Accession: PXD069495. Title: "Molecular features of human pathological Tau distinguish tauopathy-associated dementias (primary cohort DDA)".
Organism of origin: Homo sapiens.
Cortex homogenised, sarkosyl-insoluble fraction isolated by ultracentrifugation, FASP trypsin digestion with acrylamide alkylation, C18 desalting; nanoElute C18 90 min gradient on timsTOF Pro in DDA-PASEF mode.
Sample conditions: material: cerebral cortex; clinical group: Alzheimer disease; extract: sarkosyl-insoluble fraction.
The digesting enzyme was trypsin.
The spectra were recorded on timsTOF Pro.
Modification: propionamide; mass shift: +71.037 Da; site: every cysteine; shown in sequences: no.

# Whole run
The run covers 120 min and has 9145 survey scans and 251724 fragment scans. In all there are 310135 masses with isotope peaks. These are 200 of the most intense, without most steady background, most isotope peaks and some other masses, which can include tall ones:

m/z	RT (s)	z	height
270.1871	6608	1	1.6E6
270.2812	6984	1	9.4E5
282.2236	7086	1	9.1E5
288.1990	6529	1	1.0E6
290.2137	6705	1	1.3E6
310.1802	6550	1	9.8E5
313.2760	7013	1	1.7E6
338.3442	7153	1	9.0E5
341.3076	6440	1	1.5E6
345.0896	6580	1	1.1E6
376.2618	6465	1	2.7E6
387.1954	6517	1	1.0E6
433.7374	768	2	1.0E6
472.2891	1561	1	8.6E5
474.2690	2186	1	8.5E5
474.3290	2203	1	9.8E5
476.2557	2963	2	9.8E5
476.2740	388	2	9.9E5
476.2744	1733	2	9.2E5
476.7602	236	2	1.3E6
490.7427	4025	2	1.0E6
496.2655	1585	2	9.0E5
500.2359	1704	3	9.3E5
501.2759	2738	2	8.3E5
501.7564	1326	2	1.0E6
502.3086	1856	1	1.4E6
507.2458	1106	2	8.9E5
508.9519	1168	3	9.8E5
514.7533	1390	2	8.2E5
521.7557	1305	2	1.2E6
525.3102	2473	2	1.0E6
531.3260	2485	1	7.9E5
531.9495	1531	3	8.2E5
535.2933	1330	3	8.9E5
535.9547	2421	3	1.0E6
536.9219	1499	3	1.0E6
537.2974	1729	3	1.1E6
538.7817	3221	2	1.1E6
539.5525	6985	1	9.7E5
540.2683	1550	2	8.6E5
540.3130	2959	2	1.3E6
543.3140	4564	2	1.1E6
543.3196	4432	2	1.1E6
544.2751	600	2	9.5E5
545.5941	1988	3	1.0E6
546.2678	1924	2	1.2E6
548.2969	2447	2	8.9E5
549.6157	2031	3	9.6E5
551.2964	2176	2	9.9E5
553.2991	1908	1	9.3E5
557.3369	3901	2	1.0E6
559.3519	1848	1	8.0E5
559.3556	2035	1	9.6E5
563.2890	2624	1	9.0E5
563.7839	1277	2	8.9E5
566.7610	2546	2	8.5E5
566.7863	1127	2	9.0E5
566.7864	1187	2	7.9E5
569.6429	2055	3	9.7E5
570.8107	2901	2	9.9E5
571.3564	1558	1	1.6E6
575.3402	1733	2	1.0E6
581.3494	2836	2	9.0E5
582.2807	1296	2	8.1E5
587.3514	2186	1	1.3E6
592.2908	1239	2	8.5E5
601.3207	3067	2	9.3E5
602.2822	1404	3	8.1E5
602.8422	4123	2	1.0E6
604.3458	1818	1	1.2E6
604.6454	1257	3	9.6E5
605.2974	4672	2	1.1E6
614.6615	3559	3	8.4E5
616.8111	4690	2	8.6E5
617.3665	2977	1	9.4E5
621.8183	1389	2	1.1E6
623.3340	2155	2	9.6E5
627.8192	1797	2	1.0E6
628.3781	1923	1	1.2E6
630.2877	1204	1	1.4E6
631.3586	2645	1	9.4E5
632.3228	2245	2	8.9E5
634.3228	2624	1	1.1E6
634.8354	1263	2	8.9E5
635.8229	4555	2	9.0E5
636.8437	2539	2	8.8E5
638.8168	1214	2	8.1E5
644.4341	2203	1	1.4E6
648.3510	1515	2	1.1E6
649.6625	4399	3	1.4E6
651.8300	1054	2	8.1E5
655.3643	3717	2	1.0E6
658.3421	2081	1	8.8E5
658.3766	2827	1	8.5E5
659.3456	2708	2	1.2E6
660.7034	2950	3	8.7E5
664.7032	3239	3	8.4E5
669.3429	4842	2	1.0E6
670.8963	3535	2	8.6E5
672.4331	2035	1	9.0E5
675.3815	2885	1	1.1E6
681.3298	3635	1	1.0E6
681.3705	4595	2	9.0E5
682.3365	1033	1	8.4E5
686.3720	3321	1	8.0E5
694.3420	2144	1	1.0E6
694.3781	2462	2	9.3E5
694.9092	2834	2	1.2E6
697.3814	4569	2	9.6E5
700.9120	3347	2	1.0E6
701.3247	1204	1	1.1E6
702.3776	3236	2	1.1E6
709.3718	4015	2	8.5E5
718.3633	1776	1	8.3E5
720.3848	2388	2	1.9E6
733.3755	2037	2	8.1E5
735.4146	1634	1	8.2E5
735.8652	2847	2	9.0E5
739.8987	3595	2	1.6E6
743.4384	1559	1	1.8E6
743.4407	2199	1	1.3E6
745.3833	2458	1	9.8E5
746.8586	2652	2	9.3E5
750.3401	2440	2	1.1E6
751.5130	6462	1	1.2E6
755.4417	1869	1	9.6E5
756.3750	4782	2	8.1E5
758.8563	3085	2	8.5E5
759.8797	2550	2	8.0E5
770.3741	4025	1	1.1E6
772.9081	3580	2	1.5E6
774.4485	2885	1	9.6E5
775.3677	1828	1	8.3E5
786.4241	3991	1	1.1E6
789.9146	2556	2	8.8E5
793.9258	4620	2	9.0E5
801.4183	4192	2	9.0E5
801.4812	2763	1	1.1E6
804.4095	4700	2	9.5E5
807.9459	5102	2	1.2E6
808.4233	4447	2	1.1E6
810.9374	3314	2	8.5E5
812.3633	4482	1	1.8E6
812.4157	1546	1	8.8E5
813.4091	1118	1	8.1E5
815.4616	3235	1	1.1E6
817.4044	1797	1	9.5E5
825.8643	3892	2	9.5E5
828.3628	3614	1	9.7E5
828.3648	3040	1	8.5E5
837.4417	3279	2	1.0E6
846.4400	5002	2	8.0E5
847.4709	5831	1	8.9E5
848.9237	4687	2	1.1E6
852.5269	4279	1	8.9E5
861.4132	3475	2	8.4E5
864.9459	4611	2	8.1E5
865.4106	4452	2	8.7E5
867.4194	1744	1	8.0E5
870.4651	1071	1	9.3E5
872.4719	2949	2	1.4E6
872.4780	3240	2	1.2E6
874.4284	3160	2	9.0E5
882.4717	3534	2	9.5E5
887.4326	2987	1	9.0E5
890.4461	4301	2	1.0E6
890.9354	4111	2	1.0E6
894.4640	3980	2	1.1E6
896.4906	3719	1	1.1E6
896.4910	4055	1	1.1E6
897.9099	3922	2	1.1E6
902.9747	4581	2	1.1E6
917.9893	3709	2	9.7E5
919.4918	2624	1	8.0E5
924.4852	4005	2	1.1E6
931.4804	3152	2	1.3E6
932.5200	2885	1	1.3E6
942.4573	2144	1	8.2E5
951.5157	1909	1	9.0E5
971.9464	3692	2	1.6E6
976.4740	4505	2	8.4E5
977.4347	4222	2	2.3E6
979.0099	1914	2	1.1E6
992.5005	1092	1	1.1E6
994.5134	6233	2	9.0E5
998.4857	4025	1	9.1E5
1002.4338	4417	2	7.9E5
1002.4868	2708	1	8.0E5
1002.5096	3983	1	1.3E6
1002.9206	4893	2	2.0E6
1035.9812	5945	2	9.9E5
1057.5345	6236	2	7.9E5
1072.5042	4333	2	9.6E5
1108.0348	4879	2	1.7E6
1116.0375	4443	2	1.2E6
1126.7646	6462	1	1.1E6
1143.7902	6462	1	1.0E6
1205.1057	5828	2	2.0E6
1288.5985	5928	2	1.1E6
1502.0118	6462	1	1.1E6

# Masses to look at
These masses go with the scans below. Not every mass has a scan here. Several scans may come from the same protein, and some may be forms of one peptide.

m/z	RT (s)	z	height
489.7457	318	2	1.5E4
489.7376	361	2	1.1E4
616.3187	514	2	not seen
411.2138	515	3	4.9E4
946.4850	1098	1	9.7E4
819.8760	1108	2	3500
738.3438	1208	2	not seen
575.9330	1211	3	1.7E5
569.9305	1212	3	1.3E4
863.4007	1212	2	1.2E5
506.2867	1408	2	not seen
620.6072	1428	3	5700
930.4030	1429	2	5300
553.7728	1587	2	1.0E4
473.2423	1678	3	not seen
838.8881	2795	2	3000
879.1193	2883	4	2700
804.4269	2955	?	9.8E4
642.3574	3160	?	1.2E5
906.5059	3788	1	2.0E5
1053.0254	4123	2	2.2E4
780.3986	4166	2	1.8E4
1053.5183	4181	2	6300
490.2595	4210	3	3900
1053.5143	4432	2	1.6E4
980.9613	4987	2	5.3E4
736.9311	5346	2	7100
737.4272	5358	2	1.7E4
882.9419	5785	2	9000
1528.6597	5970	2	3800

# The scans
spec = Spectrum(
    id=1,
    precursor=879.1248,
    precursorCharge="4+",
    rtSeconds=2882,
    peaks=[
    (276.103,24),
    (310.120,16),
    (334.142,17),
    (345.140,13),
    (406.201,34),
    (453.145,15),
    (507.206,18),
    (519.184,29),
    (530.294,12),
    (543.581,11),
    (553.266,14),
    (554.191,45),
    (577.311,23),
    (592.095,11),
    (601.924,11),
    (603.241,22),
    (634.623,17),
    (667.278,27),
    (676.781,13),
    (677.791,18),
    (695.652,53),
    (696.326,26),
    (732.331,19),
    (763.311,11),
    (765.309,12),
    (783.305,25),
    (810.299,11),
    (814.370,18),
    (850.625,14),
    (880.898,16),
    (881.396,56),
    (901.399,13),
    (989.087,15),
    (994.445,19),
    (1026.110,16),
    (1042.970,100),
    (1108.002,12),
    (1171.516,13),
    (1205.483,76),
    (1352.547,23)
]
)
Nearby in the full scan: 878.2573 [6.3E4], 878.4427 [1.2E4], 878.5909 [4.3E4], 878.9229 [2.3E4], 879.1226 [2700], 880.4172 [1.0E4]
Peak identities:
276.10,b2
345.14,int SEQ
406.20,y3-17
453.15,int CYD
507.21,int YDID
519.18,int CSEQ
554.19,b4
667.28,b5
695.65,y18(3+)
814.37,y14(2+)
901.40,y15(2+)
994.45,y17(2+)
1042.97,y18(2+)
1171.52,y20(2+)
Peptide matches:
- TCYDIDECSEQPSVCGSHTICNNHP(+15.99)GTFR (less likely)
- TCYDIDECSEQPSVCGSH(+15.99)TICNNHPGTFR (less likely)
- TCYDIDECSEQPSVCGSHTICNNH(+15.99)PGTFR (less likely)
Localization is not certain.
From: Nidogen-1 (NID1, P14543), if the peptide is right

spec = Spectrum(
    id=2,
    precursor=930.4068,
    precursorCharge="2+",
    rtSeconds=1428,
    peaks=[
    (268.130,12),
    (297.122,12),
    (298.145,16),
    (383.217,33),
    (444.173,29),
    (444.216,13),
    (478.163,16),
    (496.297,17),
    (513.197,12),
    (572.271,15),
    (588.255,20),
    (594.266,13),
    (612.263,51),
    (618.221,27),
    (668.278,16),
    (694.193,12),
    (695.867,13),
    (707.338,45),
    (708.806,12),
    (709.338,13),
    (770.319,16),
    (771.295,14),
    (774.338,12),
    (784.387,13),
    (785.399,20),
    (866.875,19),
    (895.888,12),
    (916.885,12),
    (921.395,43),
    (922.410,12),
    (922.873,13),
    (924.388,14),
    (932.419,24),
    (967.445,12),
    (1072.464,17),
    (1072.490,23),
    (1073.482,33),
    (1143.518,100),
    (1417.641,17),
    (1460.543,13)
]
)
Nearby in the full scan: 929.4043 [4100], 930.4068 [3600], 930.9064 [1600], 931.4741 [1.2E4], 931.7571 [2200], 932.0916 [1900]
Peak identities:
297.12,b3-18
383.22,y3
444.17,b4
496.30,y4
572.27,y9(2+)
618.22,b5
708.81,y11(2+)
770.32,b7-18
771.30,b7-17
784.39,y6
921.40,parent-18(2+)
1072.49,y8
1143.52,y9
1460.54,b12-17
Peptide matches:
- EANECVACNCNLHAR (almost certain)
From: Netrin-1 (NTN1, O95631)

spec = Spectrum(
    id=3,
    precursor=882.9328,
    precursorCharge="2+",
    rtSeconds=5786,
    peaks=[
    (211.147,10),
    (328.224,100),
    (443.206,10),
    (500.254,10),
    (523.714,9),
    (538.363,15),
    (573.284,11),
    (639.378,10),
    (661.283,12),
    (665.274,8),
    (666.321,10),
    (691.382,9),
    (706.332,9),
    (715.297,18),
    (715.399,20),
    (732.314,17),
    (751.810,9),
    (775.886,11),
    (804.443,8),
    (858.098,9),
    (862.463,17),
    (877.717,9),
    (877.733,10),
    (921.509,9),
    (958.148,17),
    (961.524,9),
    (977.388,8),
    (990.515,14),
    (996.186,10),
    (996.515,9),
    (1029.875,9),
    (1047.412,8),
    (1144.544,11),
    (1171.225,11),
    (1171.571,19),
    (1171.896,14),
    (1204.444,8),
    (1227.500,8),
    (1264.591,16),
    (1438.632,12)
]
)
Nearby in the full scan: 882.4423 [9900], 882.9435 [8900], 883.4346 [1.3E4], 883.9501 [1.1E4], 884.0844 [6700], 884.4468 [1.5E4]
Peak identities:
328.22,y3
538.36,y5
661.28,b6
715.30,b7-17
732.31,b7
1047.41,b10-17
1227.50,b11
Peptide matches:
- NMCGLAACASYPIPLV (highly likely)
From: Pro-cathepsin H (CTSH, P09668)

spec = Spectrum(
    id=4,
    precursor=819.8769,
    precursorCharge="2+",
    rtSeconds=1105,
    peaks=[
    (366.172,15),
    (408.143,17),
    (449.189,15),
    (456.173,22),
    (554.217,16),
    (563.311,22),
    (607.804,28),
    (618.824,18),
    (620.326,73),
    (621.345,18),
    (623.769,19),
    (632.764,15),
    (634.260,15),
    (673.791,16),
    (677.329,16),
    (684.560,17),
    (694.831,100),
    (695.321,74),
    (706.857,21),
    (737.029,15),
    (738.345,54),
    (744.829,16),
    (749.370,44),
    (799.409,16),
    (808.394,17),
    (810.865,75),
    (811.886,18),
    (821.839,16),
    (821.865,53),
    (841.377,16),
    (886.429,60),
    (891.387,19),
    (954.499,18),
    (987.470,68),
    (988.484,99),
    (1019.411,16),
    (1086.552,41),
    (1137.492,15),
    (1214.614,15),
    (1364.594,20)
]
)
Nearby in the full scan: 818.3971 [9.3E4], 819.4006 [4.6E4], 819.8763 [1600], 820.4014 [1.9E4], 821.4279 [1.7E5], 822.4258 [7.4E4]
Peak identities:
563.31,y5
607.80,y11(2+)
620.33,y6
623.77,b11-18(2+)
632.76,b11(2+)
634.26,b5-18
673.79,b12-17(2+)
694.83,y12(2+)
738.35,y13(2+)
749.37,y7
810.87,parent-18(2+)
886.43,y8
987.47,y9
1019.41,b8
1086.55,y10
1214.61,y11
Peptide matches:
- YSCQVTHEGSTVEK (almost certain)
From: Immunoglobulin lambda constant 2 (IGLC2, P0DOY2) (or a close relative)

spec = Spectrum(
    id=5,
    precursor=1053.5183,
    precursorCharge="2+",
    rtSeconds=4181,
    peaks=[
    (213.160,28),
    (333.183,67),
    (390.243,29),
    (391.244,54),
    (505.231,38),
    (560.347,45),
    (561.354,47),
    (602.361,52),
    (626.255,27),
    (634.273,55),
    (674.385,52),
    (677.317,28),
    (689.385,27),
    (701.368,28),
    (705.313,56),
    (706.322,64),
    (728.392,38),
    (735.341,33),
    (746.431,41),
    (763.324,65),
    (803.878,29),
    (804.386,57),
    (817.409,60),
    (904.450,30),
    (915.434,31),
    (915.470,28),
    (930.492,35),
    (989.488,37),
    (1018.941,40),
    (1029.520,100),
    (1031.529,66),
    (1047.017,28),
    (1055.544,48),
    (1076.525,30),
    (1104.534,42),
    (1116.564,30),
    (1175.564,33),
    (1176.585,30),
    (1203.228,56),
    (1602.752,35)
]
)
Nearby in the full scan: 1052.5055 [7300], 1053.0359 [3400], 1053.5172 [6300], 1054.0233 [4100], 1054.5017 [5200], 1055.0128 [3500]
Peak identities:
333.18,y3
390.24,b3
560.35,b5
561.35,b5 13C
602.36,y6
674.39,b6
689.39,y7
728.39,b7-17
915.43,y9-17
989.49,b9
1029.52,y10
1076.53,b10
1116.56,y11
1602.75,y16
Peptide matches:
- YLLLGNAEDSPDQSGIVADK with an M+1 precursor (highly likely)
From: Netrin-1 (NTN1, O95631)

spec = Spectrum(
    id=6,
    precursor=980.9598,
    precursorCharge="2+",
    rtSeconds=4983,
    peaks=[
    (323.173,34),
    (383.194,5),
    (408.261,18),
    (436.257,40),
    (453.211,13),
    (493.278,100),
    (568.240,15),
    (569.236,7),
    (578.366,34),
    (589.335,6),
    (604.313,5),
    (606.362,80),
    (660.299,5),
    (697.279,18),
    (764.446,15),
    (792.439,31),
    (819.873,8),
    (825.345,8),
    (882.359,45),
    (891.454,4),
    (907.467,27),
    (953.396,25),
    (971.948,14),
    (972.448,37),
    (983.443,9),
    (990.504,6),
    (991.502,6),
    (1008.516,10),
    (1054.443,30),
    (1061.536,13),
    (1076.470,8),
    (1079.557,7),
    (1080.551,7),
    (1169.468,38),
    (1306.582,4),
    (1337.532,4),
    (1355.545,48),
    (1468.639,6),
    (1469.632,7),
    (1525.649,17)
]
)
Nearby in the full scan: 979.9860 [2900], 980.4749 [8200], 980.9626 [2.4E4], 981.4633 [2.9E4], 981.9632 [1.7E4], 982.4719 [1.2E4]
Peak identities:
453.21,y3
568.24,y4
697.28,y5
792.44,b7
825.35,y6
882.36,y7
907.47,b8
953.40,y8
971.95,parent-18(2+)
972.45,parent-17(2+)
990.50,b9-18
991.50,b9-18 13C
1008.52,b9
1054.44,y9
1061.54,b10-18
1079.56,b10
1080.55,b10 13C
1169.47,y10
1468.64,y13-18
1469.63,y13-17
Peptide matches:
- PYTLGLFDTAGQEDYDR (almost certain)
From: Cell division control protein 42 homolog (CDC42, P60953)

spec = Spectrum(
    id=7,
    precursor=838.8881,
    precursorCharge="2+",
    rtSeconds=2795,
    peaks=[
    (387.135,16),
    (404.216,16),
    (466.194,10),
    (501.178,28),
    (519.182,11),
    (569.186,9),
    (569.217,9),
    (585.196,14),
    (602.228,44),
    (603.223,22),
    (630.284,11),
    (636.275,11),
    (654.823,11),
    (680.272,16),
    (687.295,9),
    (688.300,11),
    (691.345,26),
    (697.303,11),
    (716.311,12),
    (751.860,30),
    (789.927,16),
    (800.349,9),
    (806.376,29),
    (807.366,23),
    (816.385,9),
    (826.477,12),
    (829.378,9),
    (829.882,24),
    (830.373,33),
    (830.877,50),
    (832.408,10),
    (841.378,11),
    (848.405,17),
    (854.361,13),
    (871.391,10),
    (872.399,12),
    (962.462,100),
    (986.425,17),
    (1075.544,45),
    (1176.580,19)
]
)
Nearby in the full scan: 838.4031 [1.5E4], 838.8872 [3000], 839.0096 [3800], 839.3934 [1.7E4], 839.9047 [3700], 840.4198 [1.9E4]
Peak identities:
387.14,b3
404.22,y3
501.18,b4
585.20,b5-17
602.23,b5
691.35,y5
697.30,b6-18
751.86,y13(2+)
806.38,y6
829.88,parent-18(2+)
830.37,parent-17(2+)
830.88,parent-17(2+) 13C
854.36,b8-17
871.39,b8
962.46,y8
986.43,b9
1075.54,y9
1176.58,y10
Peptide matches:
- CPDNTLGVDCIEQK (almost certain)
From: Nidogen-1 (NID1, P14543)

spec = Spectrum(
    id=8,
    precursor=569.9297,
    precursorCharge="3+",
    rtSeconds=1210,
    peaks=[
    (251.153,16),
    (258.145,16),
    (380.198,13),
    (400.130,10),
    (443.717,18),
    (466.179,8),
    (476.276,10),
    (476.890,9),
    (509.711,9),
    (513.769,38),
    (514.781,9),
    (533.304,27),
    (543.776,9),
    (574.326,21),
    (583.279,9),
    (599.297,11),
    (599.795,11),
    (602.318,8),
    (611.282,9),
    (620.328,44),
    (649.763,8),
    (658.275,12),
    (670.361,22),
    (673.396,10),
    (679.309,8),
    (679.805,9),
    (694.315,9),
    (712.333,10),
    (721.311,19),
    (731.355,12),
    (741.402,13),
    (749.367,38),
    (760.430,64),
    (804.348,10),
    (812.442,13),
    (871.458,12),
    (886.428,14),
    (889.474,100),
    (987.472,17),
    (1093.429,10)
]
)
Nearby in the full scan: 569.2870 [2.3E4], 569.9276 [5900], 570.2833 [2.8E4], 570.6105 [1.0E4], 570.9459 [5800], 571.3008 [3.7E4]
Peak identities:
258.15,y2-18
443.72,y8(2+)
476.28,y4
543.78,y10(2+)
599.30,y11-17(2+)
599.80,y11-17(2+) 13C
602.32,y6-18
620.33,y6
658.28,b12-18(2+)
731.36,y7-18
749.37,y7
804.35,b7-18
886.43,y8
987.47,y9
Peptide matches:
- SYS(-18.01)CQVTHEGSTVEK (less likely)
- S(-18.01)YSCQVTHEGSTVEK (less likely)
Localization is not certain.
From: Immunoglobulin lambda constant 2 (IGLC2, P0DOY2) (or a close relative), if the peptide is right

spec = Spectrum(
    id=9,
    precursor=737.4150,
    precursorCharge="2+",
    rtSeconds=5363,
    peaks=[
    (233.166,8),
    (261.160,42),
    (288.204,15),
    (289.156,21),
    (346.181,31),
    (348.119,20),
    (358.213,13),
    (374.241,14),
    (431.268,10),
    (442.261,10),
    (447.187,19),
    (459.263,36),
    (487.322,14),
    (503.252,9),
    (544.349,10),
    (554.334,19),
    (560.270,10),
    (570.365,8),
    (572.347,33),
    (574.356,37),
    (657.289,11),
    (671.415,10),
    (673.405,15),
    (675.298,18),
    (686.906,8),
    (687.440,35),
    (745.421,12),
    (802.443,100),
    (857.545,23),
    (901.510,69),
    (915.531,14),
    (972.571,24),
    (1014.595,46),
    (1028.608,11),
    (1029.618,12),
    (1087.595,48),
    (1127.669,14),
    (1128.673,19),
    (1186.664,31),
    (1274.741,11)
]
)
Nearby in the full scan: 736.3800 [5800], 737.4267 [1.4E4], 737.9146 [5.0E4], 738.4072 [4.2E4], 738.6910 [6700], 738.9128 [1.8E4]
Peak identities:
233.17,int FL-28
261.16,int FL
288.20,y2
346.18,b3
358.21,int PFL
431.27,a4
459.26,b4
544.35,a5
554.33,b5-18
570.37,int PFLLV
572.35,b5
671.42,b6
745.42,y6
802.44,y7
901.51,y8
1014.60,y9
1127.67,y10
1128.67,y10 13C
1274.74,y11
Peptide matches:
- TPFLLVGTQIDLR with an M+1 precursor (highly likely)
From: Cell division control protein 42 homolog (CDC42, P60953)

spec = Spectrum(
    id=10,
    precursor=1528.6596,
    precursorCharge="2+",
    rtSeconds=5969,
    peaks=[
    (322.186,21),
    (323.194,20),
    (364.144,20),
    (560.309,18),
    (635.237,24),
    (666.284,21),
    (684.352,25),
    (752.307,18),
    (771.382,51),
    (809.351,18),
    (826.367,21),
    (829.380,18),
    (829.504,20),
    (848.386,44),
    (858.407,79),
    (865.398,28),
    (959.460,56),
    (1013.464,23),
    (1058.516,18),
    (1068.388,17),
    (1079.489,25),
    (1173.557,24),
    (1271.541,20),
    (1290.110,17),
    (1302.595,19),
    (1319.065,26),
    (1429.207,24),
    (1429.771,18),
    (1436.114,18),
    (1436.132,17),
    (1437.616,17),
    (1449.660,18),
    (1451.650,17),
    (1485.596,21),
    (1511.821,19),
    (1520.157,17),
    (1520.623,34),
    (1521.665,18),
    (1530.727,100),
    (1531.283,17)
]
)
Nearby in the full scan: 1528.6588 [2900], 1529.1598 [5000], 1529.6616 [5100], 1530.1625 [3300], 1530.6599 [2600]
Peak identities:
322.19,y2
684.35,y5
752.31,b7
771.38,y6
858.41,y7
865.40,b8
959.46,y8
1058.52,y9
1173.56,y10
1302.60,y11
1449.66,y12
1520.16,parent-17(2+)
Peptide matches:
- SVSFEDSLFEECYFEDVTSSNTFFR (highly likely)
From: Synaptic vesicle glycoprotein 2A (SV2A, Q7L0J3)

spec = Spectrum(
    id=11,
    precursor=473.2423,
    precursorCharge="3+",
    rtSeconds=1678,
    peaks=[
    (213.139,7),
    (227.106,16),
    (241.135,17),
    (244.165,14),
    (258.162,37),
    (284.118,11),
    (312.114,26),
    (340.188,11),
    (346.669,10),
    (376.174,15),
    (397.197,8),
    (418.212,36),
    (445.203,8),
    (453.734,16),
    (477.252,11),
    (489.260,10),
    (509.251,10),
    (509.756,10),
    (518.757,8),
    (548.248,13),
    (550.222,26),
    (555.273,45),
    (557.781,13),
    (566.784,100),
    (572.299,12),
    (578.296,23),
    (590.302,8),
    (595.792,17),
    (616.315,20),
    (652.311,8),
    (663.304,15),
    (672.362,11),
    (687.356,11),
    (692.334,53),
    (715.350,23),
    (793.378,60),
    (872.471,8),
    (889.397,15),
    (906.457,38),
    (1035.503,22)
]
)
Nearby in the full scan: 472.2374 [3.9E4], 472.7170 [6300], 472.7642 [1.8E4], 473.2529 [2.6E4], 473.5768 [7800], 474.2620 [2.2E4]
Peak identities:
244.17,y2
258.16,a2
284.12,int HC-28
312.11,int HC
340.19,int PEI
346.67,y5(2+)
376.17,int THH
397.20,y6(2+)
418.21,y3
453.73,y7(2+)
489.26,int ITHH
509.25,y8-18(2+)
509.76,y8-18(2+) 13C
550.22,int THHC
555.27,y4
557.78,y9-18(2+)
566.78,y9(2+)
578.30,int PEITH
616.32,y10(2+)
692.33,y5
715.35,int PEITHH
793.38,y6
906.46,y7
1035.50,y8
Peptide matches:
- WVPEITHHCPK (almost certain)
From: Cell division control protein 42 homolog (CDC42, P60953)

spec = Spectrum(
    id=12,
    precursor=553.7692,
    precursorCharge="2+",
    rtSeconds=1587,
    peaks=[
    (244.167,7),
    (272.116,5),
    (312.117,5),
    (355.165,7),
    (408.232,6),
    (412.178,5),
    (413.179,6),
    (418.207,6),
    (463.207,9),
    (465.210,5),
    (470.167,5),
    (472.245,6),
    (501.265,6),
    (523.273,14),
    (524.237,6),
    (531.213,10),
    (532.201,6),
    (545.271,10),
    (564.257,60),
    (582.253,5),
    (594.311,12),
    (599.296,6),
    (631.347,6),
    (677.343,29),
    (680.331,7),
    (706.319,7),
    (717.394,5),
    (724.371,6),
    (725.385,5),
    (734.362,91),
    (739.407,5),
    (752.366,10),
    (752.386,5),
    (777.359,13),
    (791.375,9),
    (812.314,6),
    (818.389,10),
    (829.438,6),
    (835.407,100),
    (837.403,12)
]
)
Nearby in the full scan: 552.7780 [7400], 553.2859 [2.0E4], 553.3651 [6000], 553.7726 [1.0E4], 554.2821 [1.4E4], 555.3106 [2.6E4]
Peak identities:
355.17,b4-18
412.18,b5-18
418.21,y7(2+)
463.21,y3
564.26,y4
677.34,y5
734.36,y6
818.39,y7-17
835.41,y7
Peptide matches:
- DGVTGITCNR (highly likely)
From: Netrin-1 (NTN1, O95631) (or a close relative)

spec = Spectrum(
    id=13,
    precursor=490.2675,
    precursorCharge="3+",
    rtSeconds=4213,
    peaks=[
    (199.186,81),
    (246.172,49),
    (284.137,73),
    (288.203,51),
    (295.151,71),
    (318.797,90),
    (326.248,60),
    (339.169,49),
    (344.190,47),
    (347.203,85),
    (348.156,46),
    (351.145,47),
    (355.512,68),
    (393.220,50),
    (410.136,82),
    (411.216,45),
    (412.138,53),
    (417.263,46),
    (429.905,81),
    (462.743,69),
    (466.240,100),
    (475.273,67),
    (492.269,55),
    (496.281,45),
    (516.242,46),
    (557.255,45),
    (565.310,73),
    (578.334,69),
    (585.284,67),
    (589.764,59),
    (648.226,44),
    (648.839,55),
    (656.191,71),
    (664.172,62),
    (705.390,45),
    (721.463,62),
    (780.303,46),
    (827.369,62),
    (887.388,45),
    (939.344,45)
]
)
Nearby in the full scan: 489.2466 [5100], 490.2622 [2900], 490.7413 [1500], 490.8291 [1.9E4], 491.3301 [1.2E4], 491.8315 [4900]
Peak identities: no ion series assigned
Peptide matches: not identified

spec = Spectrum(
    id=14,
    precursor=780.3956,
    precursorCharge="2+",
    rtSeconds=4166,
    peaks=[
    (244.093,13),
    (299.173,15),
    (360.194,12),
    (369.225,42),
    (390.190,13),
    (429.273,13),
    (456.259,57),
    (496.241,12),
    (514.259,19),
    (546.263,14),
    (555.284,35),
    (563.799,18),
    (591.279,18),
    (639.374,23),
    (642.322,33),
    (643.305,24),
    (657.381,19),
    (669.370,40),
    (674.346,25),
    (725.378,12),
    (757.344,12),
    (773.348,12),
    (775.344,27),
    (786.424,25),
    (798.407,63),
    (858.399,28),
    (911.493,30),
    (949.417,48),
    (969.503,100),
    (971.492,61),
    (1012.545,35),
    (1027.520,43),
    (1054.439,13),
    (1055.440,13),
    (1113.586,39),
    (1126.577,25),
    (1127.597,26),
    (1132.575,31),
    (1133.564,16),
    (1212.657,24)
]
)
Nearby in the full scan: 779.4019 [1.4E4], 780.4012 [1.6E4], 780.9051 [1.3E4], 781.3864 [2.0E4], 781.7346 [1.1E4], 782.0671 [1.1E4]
Peak identities:
555.28,y5
591.28,b5
725.38,y7
969.50,y9
1132.58,y10
Peptide matches:
- EGLQYPFAVTSYGK (more likely than not)
From: Nidogen-1 (NID1, P14543), if the peptide is right

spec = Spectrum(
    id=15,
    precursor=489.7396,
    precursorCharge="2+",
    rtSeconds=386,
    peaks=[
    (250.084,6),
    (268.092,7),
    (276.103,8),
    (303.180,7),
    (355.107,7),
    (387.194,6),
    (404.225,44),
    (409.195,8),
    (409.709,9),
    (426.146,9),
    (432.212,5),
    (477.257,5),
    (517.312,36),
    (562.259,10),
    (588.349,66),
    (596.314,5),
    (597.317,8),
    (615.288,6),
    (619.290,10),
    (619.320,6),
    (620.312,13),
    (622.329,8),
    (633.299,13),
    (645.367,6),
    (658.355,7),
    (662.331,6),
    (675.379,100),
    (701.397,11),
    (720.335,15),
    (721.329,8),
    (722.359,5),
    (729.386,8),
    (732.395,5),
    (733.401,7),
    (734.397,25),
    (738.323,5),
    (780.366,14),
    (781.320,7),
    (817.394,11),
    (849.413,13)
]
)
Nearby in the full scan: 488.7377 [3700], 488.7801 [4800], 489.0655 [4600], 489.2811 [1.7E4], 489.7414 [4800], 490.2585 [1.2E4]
Peak identities:
276.10,a2
303.18,y2
387.19,y3-17
404.23,y3
517.31,y4
588.35,y5
658.36,y6-17
675.38,y6
Peptide matches:
- ECSALTQR (almost certain)
From: a variant or close relative of Cell division control protein 42 homolog (CDC42, P60953)

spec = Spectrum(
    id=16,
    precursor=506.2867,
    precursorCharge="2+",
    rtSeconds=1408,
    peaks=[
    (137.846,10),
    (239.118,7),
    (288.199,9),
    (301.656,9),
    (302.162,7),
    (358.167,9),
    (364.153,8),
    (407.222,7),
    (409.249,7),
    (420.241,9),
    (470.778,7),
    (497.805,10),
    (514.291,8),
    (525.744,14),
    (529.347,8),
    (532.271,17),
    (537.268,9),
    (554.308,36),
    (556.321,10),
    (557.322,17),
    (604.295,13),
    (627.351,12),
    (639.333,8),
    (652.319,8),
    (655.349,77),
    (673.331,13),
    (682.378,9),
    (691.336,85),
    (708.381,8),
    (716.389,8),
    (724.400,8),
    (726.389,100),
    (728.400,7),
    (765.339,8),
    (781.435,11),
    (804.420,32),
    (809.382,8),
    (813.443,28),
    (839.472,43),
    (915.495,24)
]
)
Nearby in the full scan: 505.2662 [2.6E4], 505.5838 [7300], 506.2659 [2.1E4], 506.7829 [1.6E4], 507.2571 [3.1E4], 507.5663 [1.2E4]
Peak identities:
288.20,y2
420.24,y7(2+)
537.27,y4-17
554.31,y4
655.35,y5
708.38,y6-18
726.39,y6
839.47,y7
Peptide matches:
- ATLATHELR (almost certain)
From: Leucine-rich repeat-containing protein 47 (LRRC47, Q8N1G4)

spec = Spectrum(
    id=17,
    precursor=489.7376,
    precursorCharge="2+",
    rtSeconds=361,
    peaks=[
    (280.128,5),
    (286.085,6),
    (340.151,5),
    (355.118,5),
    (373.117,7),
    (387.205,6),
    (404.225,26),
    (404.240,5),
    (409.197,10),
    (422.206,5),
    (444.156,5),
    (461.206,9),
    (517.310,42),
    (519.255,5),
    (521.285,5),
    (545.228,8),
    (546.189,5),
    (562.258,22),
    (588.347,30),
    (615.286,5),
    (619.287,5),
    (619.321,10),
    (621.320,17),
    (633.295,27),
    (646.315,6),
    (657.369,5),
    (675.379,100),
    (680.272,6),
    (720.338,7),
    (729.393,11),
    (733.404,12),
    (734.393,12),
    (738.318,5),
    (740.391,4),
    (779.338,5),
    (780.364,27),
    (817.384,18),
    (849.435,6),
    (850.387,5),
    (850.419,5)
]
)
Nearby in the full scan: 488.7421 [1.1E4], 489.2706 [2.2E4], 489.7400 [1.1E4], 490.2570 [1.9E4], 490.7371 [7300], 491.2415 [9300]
Same precursor as scan 15 and at about the same time. Shared peaks include scan 15's y3, y4, y5 and y6.
Peak identities:
286.09,b2-18
373.12,b3-18
404.23,y3
444.16,b4-18
517.31,y4
588.35,y5
657.37,y6-18
675.38,y6
Peptide matches:
- ECSALTQR (almost certain)
From: a variant or close relative of Cell division control protein 42 homolog (CDC42, P60953)

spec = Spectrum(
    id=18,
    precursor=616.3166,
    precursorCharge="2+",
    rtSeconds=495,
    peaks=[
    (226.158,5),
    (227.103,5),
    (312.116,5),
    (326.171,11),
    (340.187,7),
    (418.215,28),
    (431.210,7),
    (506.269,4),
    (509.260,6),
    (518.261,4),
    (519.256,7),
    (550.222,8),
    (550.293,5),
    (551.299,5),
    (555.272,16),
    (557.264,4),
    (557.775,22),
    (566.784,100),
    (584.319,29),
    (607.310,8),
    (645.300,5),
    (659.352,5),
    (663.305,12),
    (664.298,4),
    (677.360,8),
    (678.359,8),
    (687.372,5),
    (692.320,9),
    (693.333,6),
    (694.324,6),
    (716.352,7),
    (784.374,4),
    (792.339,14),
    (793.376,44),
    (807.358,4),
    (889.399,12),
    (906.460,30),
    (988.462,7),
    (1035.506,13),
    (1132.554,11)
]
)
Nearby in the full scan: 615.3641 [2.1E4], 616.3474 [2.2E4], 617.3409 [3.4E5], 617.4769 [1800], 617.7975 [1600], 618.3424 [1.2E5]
Compared with scan 11, the neutral mass is about 186.09 Da lighter. Shared peaks include scan 11's y3, y4, y5, y6, y7, y8 and y9(2+).
Peak identities:
227.10,int PE
326.17,b3
340.19,int PEI
418.22,y3
509.26,y8-18(2+)
518.26,y8(2+)
550.22,int THHC
555.27,y4
557.78,y9-18(2+)
566.78,y9(2+)
607.31,parent-18(2+)
659.35,b6-18
677.36,b6
692.32,y5
793.38,y6
906.46,y7
988.46,b8
1035.51,y8
1132.55,y9
Peptide matches:
- VPEITHHCPK (almost certain)
From: Cell division control protein 42 homolog (CDC42, P60953)

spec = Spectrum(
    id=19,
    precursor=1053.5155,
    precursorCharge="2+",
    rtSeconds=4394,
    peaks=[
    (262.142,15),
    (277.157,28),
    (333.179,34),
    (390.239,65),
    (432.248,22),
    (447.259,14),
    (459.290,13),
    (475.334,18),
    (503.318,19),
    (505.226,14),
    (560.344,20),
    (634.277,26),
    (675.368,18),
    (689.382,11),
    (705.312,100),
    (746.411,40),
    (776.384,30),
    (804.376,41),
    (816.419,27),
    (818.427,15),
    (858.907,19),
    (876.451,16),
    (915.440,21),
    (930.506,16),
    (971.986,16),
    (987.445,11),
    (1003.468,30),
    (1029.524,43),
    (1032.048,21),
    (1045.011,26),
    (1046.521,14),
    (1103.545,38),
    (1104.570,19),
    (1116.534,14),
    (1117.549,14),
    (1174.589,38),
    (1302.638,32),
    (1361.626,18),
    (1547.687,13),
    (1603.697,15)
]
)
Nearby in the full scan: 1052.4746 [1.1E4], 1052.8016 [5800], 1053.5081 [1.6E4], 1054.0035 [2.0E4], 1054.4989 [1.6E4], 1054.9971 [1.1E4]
Peak identities:
262.14,y2
277.16,b2
333.18,y3
390.24,b3
432.25,y4
503.32,b4
560.34,b5
675.37,b6
689.38,y7
746.41,b7
858.91,y17(2+)
915.44,y18(2+)
971.99,y19(2+)
1029.52,y10
1045.01,parent-17(2+)
1116.53,y11
1603.70,y16
Peptide matches:
- YLLLGN(+0.98)AEDSPDQSGIVADK (more likely than not)
- YLLLGNAEDSPDQ(+0.98)SGIVADK (less likely)
Localization is not certain.
From: Netrin-1 (NTN1, O95631)

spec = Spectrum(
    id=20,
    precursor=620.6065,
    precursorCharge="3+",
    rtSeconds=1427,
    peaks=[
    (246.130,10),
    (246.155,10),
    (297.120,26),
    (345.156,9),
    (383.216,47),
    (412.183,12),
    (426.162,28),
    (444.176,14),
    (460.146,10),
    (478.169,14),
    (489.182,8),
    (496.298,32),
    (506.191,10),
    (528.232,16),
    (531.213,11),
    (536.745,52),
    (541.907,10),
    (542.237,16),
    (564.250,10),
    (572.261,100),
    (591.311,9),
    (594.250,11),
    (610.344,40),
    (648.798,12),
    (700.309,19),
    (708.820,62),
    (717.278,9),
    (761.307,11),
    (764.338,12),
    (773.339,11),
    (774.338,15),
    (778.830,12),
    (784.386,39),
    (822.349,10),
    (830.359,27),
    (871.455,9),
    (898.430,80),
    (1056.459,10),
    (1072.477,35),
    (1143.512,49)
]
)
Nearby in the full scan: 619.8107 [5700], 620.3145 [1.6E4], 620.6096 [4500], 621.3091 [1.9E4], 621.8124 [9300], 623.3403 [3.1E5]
The same neutral mass as scan 2, in a different charge state and at about the same time. The peaks in common include scan 2's b4, y3, y4, y6, y8, y9, y9(2+) and y11(2+).
Peak identities:
246.16,y2
297.12,b3-18
345.16,int CVA
383.22,y3
426.16,b4-18
444.18,b4
496.30,y4
528.23,y8-17(2+)
536.75,y8(2+)
572.26,y9(2+)
610.34,y5
700.31,y11-17(2+)
708.82,y11(2+)
717.28,b6
764.34,y12-18(2+)
773.34,y12(2+)
784.39,y6
830.36,y13(2+)
898.43,y7
1072.48,y8
1143.51,y9
Peptide matches:
- EANECVACNCNLHAR (almost certain)
From: Netrin-1 (NTN1, O95631)

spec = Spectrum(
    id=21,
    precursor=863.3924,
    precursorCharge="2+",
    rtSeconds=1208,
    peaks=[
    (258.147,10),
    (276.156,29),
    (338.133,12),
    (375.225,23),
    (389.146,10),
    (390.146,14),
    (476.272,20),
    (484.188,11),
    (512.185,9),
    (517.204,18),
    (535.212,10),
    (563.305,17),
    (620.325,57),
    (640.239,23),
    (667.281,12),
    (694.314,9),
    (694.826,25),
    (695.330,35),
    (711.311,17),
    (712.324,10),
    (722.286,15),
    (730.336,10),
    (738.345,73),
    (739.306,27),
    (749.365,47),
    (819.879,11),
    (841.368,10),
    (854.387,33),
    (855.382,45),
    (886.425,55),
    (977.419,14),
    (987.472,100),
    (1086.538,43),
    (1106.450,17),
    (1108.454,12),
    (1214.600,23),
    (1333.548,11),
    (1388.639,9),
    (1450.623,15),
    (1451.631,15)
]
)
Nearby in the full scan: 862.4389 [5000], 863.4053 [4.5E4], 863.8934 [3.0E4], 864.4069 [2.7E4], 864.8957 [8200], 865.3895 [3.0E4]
Relative to scan 4, the neutral mass is about 87.03 Da heavier. Recurring here: scan 4's y6, y7, y8, y9, y10, y11, y12(2+) and y13(2+). Moved by the same mass: scan 4's b8 to 1106.45 (b9 here).
Peak identities:
258.15,y2-18
276.16,y2
338.13,b3
375.23,y3
390.15,int SCQ
476.27,y4
484.19,a4
512.19,b4
563.31,y5
620.33,y6
640.24,b5
667.28,b12-18(2+)
694.83,y12(2+)
695.33,y12(2+) 13C
711.31,a6
722.29,b6-17
738.35,y13(2+)
739.31,b6
749.37,y7
819.88,y14(2+)
854.39,parent-18(2+)
886.43,y8
977.42,b8
987.47,y9
1086.54,y10
1106.45,b9
1214.60,y11
1333.55,b12-18
1388.64,y12
1450.62,b13
1451.63,b13 13C
Peptide matches:
- SYSCQVTHEGSTVEK (almost certain)
From: Immunoglobulin lambda constant 2 (IGLC2, P0DOY2) (or a close relative)

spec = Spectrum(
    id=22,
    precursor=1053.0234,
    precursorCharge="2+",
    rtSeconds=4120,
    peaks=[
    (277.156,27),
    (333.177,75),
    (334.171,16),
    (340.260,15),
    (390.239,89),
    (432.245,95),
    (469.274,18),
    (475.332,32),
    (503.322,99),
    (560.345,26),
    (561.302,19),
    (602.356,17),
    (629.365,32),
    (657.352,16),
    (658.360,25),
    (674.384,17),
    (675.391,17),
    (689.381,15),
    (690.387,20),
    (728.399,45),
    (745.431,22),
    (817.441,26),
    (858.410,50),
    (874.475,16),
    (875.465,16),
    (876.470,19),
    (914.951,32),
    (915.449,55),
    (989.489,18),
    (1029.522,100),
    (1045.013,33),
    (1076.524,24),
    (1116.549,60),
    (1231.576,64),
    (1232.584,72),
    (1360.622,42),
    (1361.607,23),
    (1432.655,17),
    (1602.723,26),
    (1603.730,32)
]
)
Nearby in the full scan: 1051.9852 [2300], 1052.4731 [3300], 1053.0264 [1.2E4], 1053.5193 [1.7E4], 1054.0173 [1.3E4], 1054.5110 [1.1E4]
Peak identities:
277.16,b2
333.18,y3
340.26,int LLL
390.24,b3
432.25,y4
503.32,b4
560.35,b5
602.36,y6
657.35,b6-17
674.38,b6
689.38,y7
728.40,b7-17
745.43,b7
817.44,y8
858.41,y17(2+)
874.48,b8
914.95,y18(2+)
915.45,y9-17
989.49,b9
1029.52,y10
1076.52,b10
1116.55,y11
1231.58,y12
1232.58,y12 13C
1360.62,y13
1602.72,y16
1603.73,y16 13C
Peptide matches:
- YLLLGNAEDSPDQSGIVADK (almost certain)
From: Netrin-1 (NTN1, O95631)

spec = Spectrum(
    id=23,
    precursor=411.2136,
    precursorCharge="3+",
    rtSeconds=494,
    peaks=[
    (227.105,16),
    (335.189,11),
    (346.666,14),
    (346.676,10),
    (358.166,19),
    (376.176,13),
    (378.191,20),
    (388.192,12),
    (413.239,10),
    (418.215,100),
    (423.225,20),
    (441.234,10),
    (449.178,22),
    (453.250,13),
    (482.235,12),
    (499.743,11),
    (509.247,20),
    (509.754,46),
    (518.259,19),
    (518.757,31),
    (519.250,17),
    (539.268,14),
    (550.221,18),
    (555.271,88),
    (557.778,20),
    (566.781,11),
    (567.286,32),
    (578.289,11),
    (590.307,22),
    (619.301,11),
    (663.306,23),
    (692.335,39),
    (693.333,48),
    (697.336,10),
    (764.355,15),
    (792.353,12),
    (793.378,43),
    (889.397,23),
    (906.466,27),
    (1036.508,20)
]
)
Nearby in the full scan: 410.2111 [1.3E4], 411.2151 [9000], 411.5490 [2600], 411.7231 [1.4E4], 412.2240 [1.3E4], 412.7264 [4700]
The same neutral mass as scan 18, at another charge and at about the same time. Shared peaks include that scan's y3, y4, y5, y6, y7, y8(2+) and y9(2+).
Peak identities:
227.11,int PE
346.67,y5(2+)
358.17,int THH-18
376.18,int THH
378.19,y9(3+)
388.19,y6-18(2+)
418.22,y3
441.23,int PEIT
509.25,y8-18(2+)
518.26,y8(2+)
550.22,int THHC
555.27,y4
557.78,y9-18(2+)
566.78,y9(2+)
692.34,y5
793.38,y6
906.47,y7
Peptide matches:
- VPEITHHCPK (almost certain)
From: Cell division control protein 42 homolog (CDC42, P60953)

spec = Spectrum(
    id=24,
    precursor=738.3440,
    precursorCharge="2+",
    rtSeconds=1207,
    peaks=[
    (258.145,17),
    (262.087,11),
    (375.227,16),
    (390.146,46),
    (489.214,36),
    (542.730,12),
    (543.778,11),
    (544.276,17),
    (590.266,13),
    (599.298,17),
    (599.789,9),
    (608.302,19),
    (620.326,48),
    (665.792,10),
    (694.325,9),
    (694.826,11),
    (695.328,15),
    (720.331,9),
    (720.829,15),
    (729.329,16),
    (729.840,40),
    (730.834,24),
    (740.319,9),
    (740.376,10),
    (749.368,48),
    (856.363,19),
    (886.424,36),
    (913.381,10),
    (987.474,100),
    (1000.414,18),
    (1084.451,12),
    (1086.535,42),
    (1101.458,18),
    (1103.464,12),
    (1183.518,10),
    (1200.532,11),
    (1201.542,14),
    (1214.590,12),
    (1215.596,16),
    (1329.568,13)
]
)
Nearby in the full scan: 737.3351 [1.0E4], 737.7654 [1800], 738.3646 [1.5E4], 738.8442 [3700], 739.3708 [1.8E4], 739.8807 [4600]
Compared with scan 4, this peptide measures about 163.07 Da lighter. The peaks in common include scan 4's y6, y7, y8, y9, y10, y11 and y12(2+). Shifted by that mass: that scan's b8 to 856.36 (b7 here).
Peak identities:
258.15,y2-18
262.09,b2
375.23,y3
390.15,b3
489.21,b4
542.73,b10-17(2+)
543.78,y10(2+)
590.27,b5
599.30,y11-17(2+)
620.33,y6
694.83,y12(2+)
695.33,y12(2+) 13C
729.33,parent-18(2+)
729.84,parent-17(2+)
749.37,y7
856.36,b7
886.42,y8
913.38,b8
987.47,y9
1000.41,b9
1084.45,b10-17
1086.54,y10
1101.46,b10
1183.52,b11-17
1200.53,b11
1201.54,b11 13C
1214.59,y11
1215.60,y11 13C
1329.57,b12
Peptide matches:
- SCQVTHEGSTVEK (almost certain)
From: Immunoglobulin lambda constant 2 (IGLC2, P0DOY2) (or a close relative)

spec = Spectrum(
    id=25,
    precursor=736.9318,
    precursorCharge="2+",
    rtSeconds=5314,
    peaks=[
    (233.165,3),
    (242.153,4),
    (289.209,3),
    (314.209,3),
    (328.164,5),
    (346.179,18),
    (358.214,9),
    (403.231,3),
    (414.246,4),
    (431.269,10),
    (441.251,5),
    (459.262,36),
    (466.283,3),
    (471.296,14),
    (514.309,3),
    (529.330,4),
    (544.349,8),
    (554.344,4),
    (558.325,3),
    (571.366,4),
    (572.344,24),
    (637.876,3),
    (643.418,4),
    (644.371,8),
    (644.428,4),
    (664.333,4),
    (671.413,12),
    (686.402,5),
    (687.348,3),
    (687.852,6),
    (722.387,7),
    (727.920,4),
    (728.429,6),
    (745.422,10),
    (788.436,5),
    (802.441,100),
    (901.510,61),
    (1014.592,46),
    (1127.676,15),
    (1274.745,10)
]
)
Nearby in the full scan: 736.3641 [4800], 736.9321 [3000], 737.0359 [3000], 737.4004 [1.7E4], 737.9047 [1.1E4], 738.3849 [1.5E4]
Peak identities:
328.16,b3-18
346.18,b3
358.21,int PFL
403.23,y3
441.25,b4-18
459.26,b4
471.30,int PFLL
544.35,a5
572.34,b5
637.88,y11(2+)
643.42,a6
644.37,y5
671.41,b6
686.40,y12(2+)
727.92,parent-18(2+)
728.43,b7
745.42,y6
802.44,y7
901.51,y8
1014.59,y9
1127.68,y10
1274.75,y11
Peptide matches:
- TPFLLVGTQIDLR (almost certain)
From: Cell division control protein 42 homolog (CDC42, P60953)

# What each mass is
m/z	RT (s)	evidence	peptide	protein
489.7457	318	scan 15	ECSALTQR	a variant or close relative of CDC42
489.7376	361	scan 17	ECSALTQR	a variant or close relative of CDC42
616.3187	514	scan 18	VPEITHHCPK	CDC42
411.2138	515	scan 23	VPEITHHCPK	CDC42
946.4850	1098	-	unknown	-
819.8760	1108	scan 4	YSCQVTHEGSTVEK	IGLC2 (or a close relative)
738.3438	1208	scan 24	SCQVTHEGSTVEK	IGLC2 (or a close relative)
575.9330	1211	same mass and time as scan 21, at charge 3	SYSCQVTHEGSTVEK	IGLC2 (or a close relative)
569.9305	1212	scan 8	SYS(-18.01)CQVTHEGSTVEK (only a guess)	IGLC2 (or a close relative), if the peptide is right
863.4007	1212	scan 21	SYSCQVTHEGSTVEK	IGLC2 (or a close relative)
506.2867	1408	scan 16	ATLATHELR	LRRC47
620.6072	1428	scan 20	EANECVACNCNLHAR	NTN1
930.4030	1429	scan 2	EANECVACNCNLHAR	NTN1
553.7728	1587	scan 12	DGVTGITCNR	NTN1 (or a close relative)
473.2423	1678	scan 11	WVPEITHHCPK	CDC42
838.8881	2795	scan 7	CPDNTLGVDCIEQK	NID1
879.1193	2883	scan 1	TCYDIDECSEQPSVCGSHTICNNHP(+15.99)GTFR (only a guess)	NID1, if the peptide is right
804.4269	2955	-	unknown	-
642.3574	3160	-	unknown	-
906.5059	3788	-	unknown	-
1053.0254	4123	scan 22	YLLLGNAEDSPDQSGIVADK	NTN1
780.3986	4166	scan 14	EGLQYPFAVTSYGK (uncertain)	NID1, if the peptide is right
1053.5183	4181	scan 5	YLLLGNAEDSPDQSGIVADK with an M+1 precursor	NTN1
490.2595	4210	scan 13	unknown	-
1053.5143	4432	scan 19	YLLLGN(+0.98)AEDSPDQSGIVADK (site uncertain)	NTN1
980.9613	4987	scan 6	PYTLGLFDTAGQEDYDR	CDC42
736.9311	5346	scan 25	TPFLLVGTQIDLR	CDC42
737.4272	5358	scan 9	TPFLLVGTQIDLR with an M+1 precursor	CDC42
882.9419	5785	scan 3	NMCGLAACASYPIPLV	CTSH
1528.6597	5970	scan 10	SVSFEDSLFEECYFEDVTSSNTFFR	SV2A

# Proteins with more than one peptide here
- Scans 2, 5, 12, 19, 20 and 22: 3 peptides of Netrin-1 (NTN1, O95631). These scans cover residues 334-348, 427-436 and 555-574 of its 604 residues. 1 of the peptides could also come from a close relative.
- Scans 4, 21 and 24: 3 peptides of Immunoglobulin lambda constant 2 (IGLC2, P0DOY2). These scans cover residues 84-98 of its 106 residues. Each could also come from a close relative. Scan 8 may belong here too.
- Scans 6, 9, 11, 15, 17, 18, 23 and 25: 5 peptides of Cell division control protein 42 homolog (CDC42, P60953) or of its close relatives.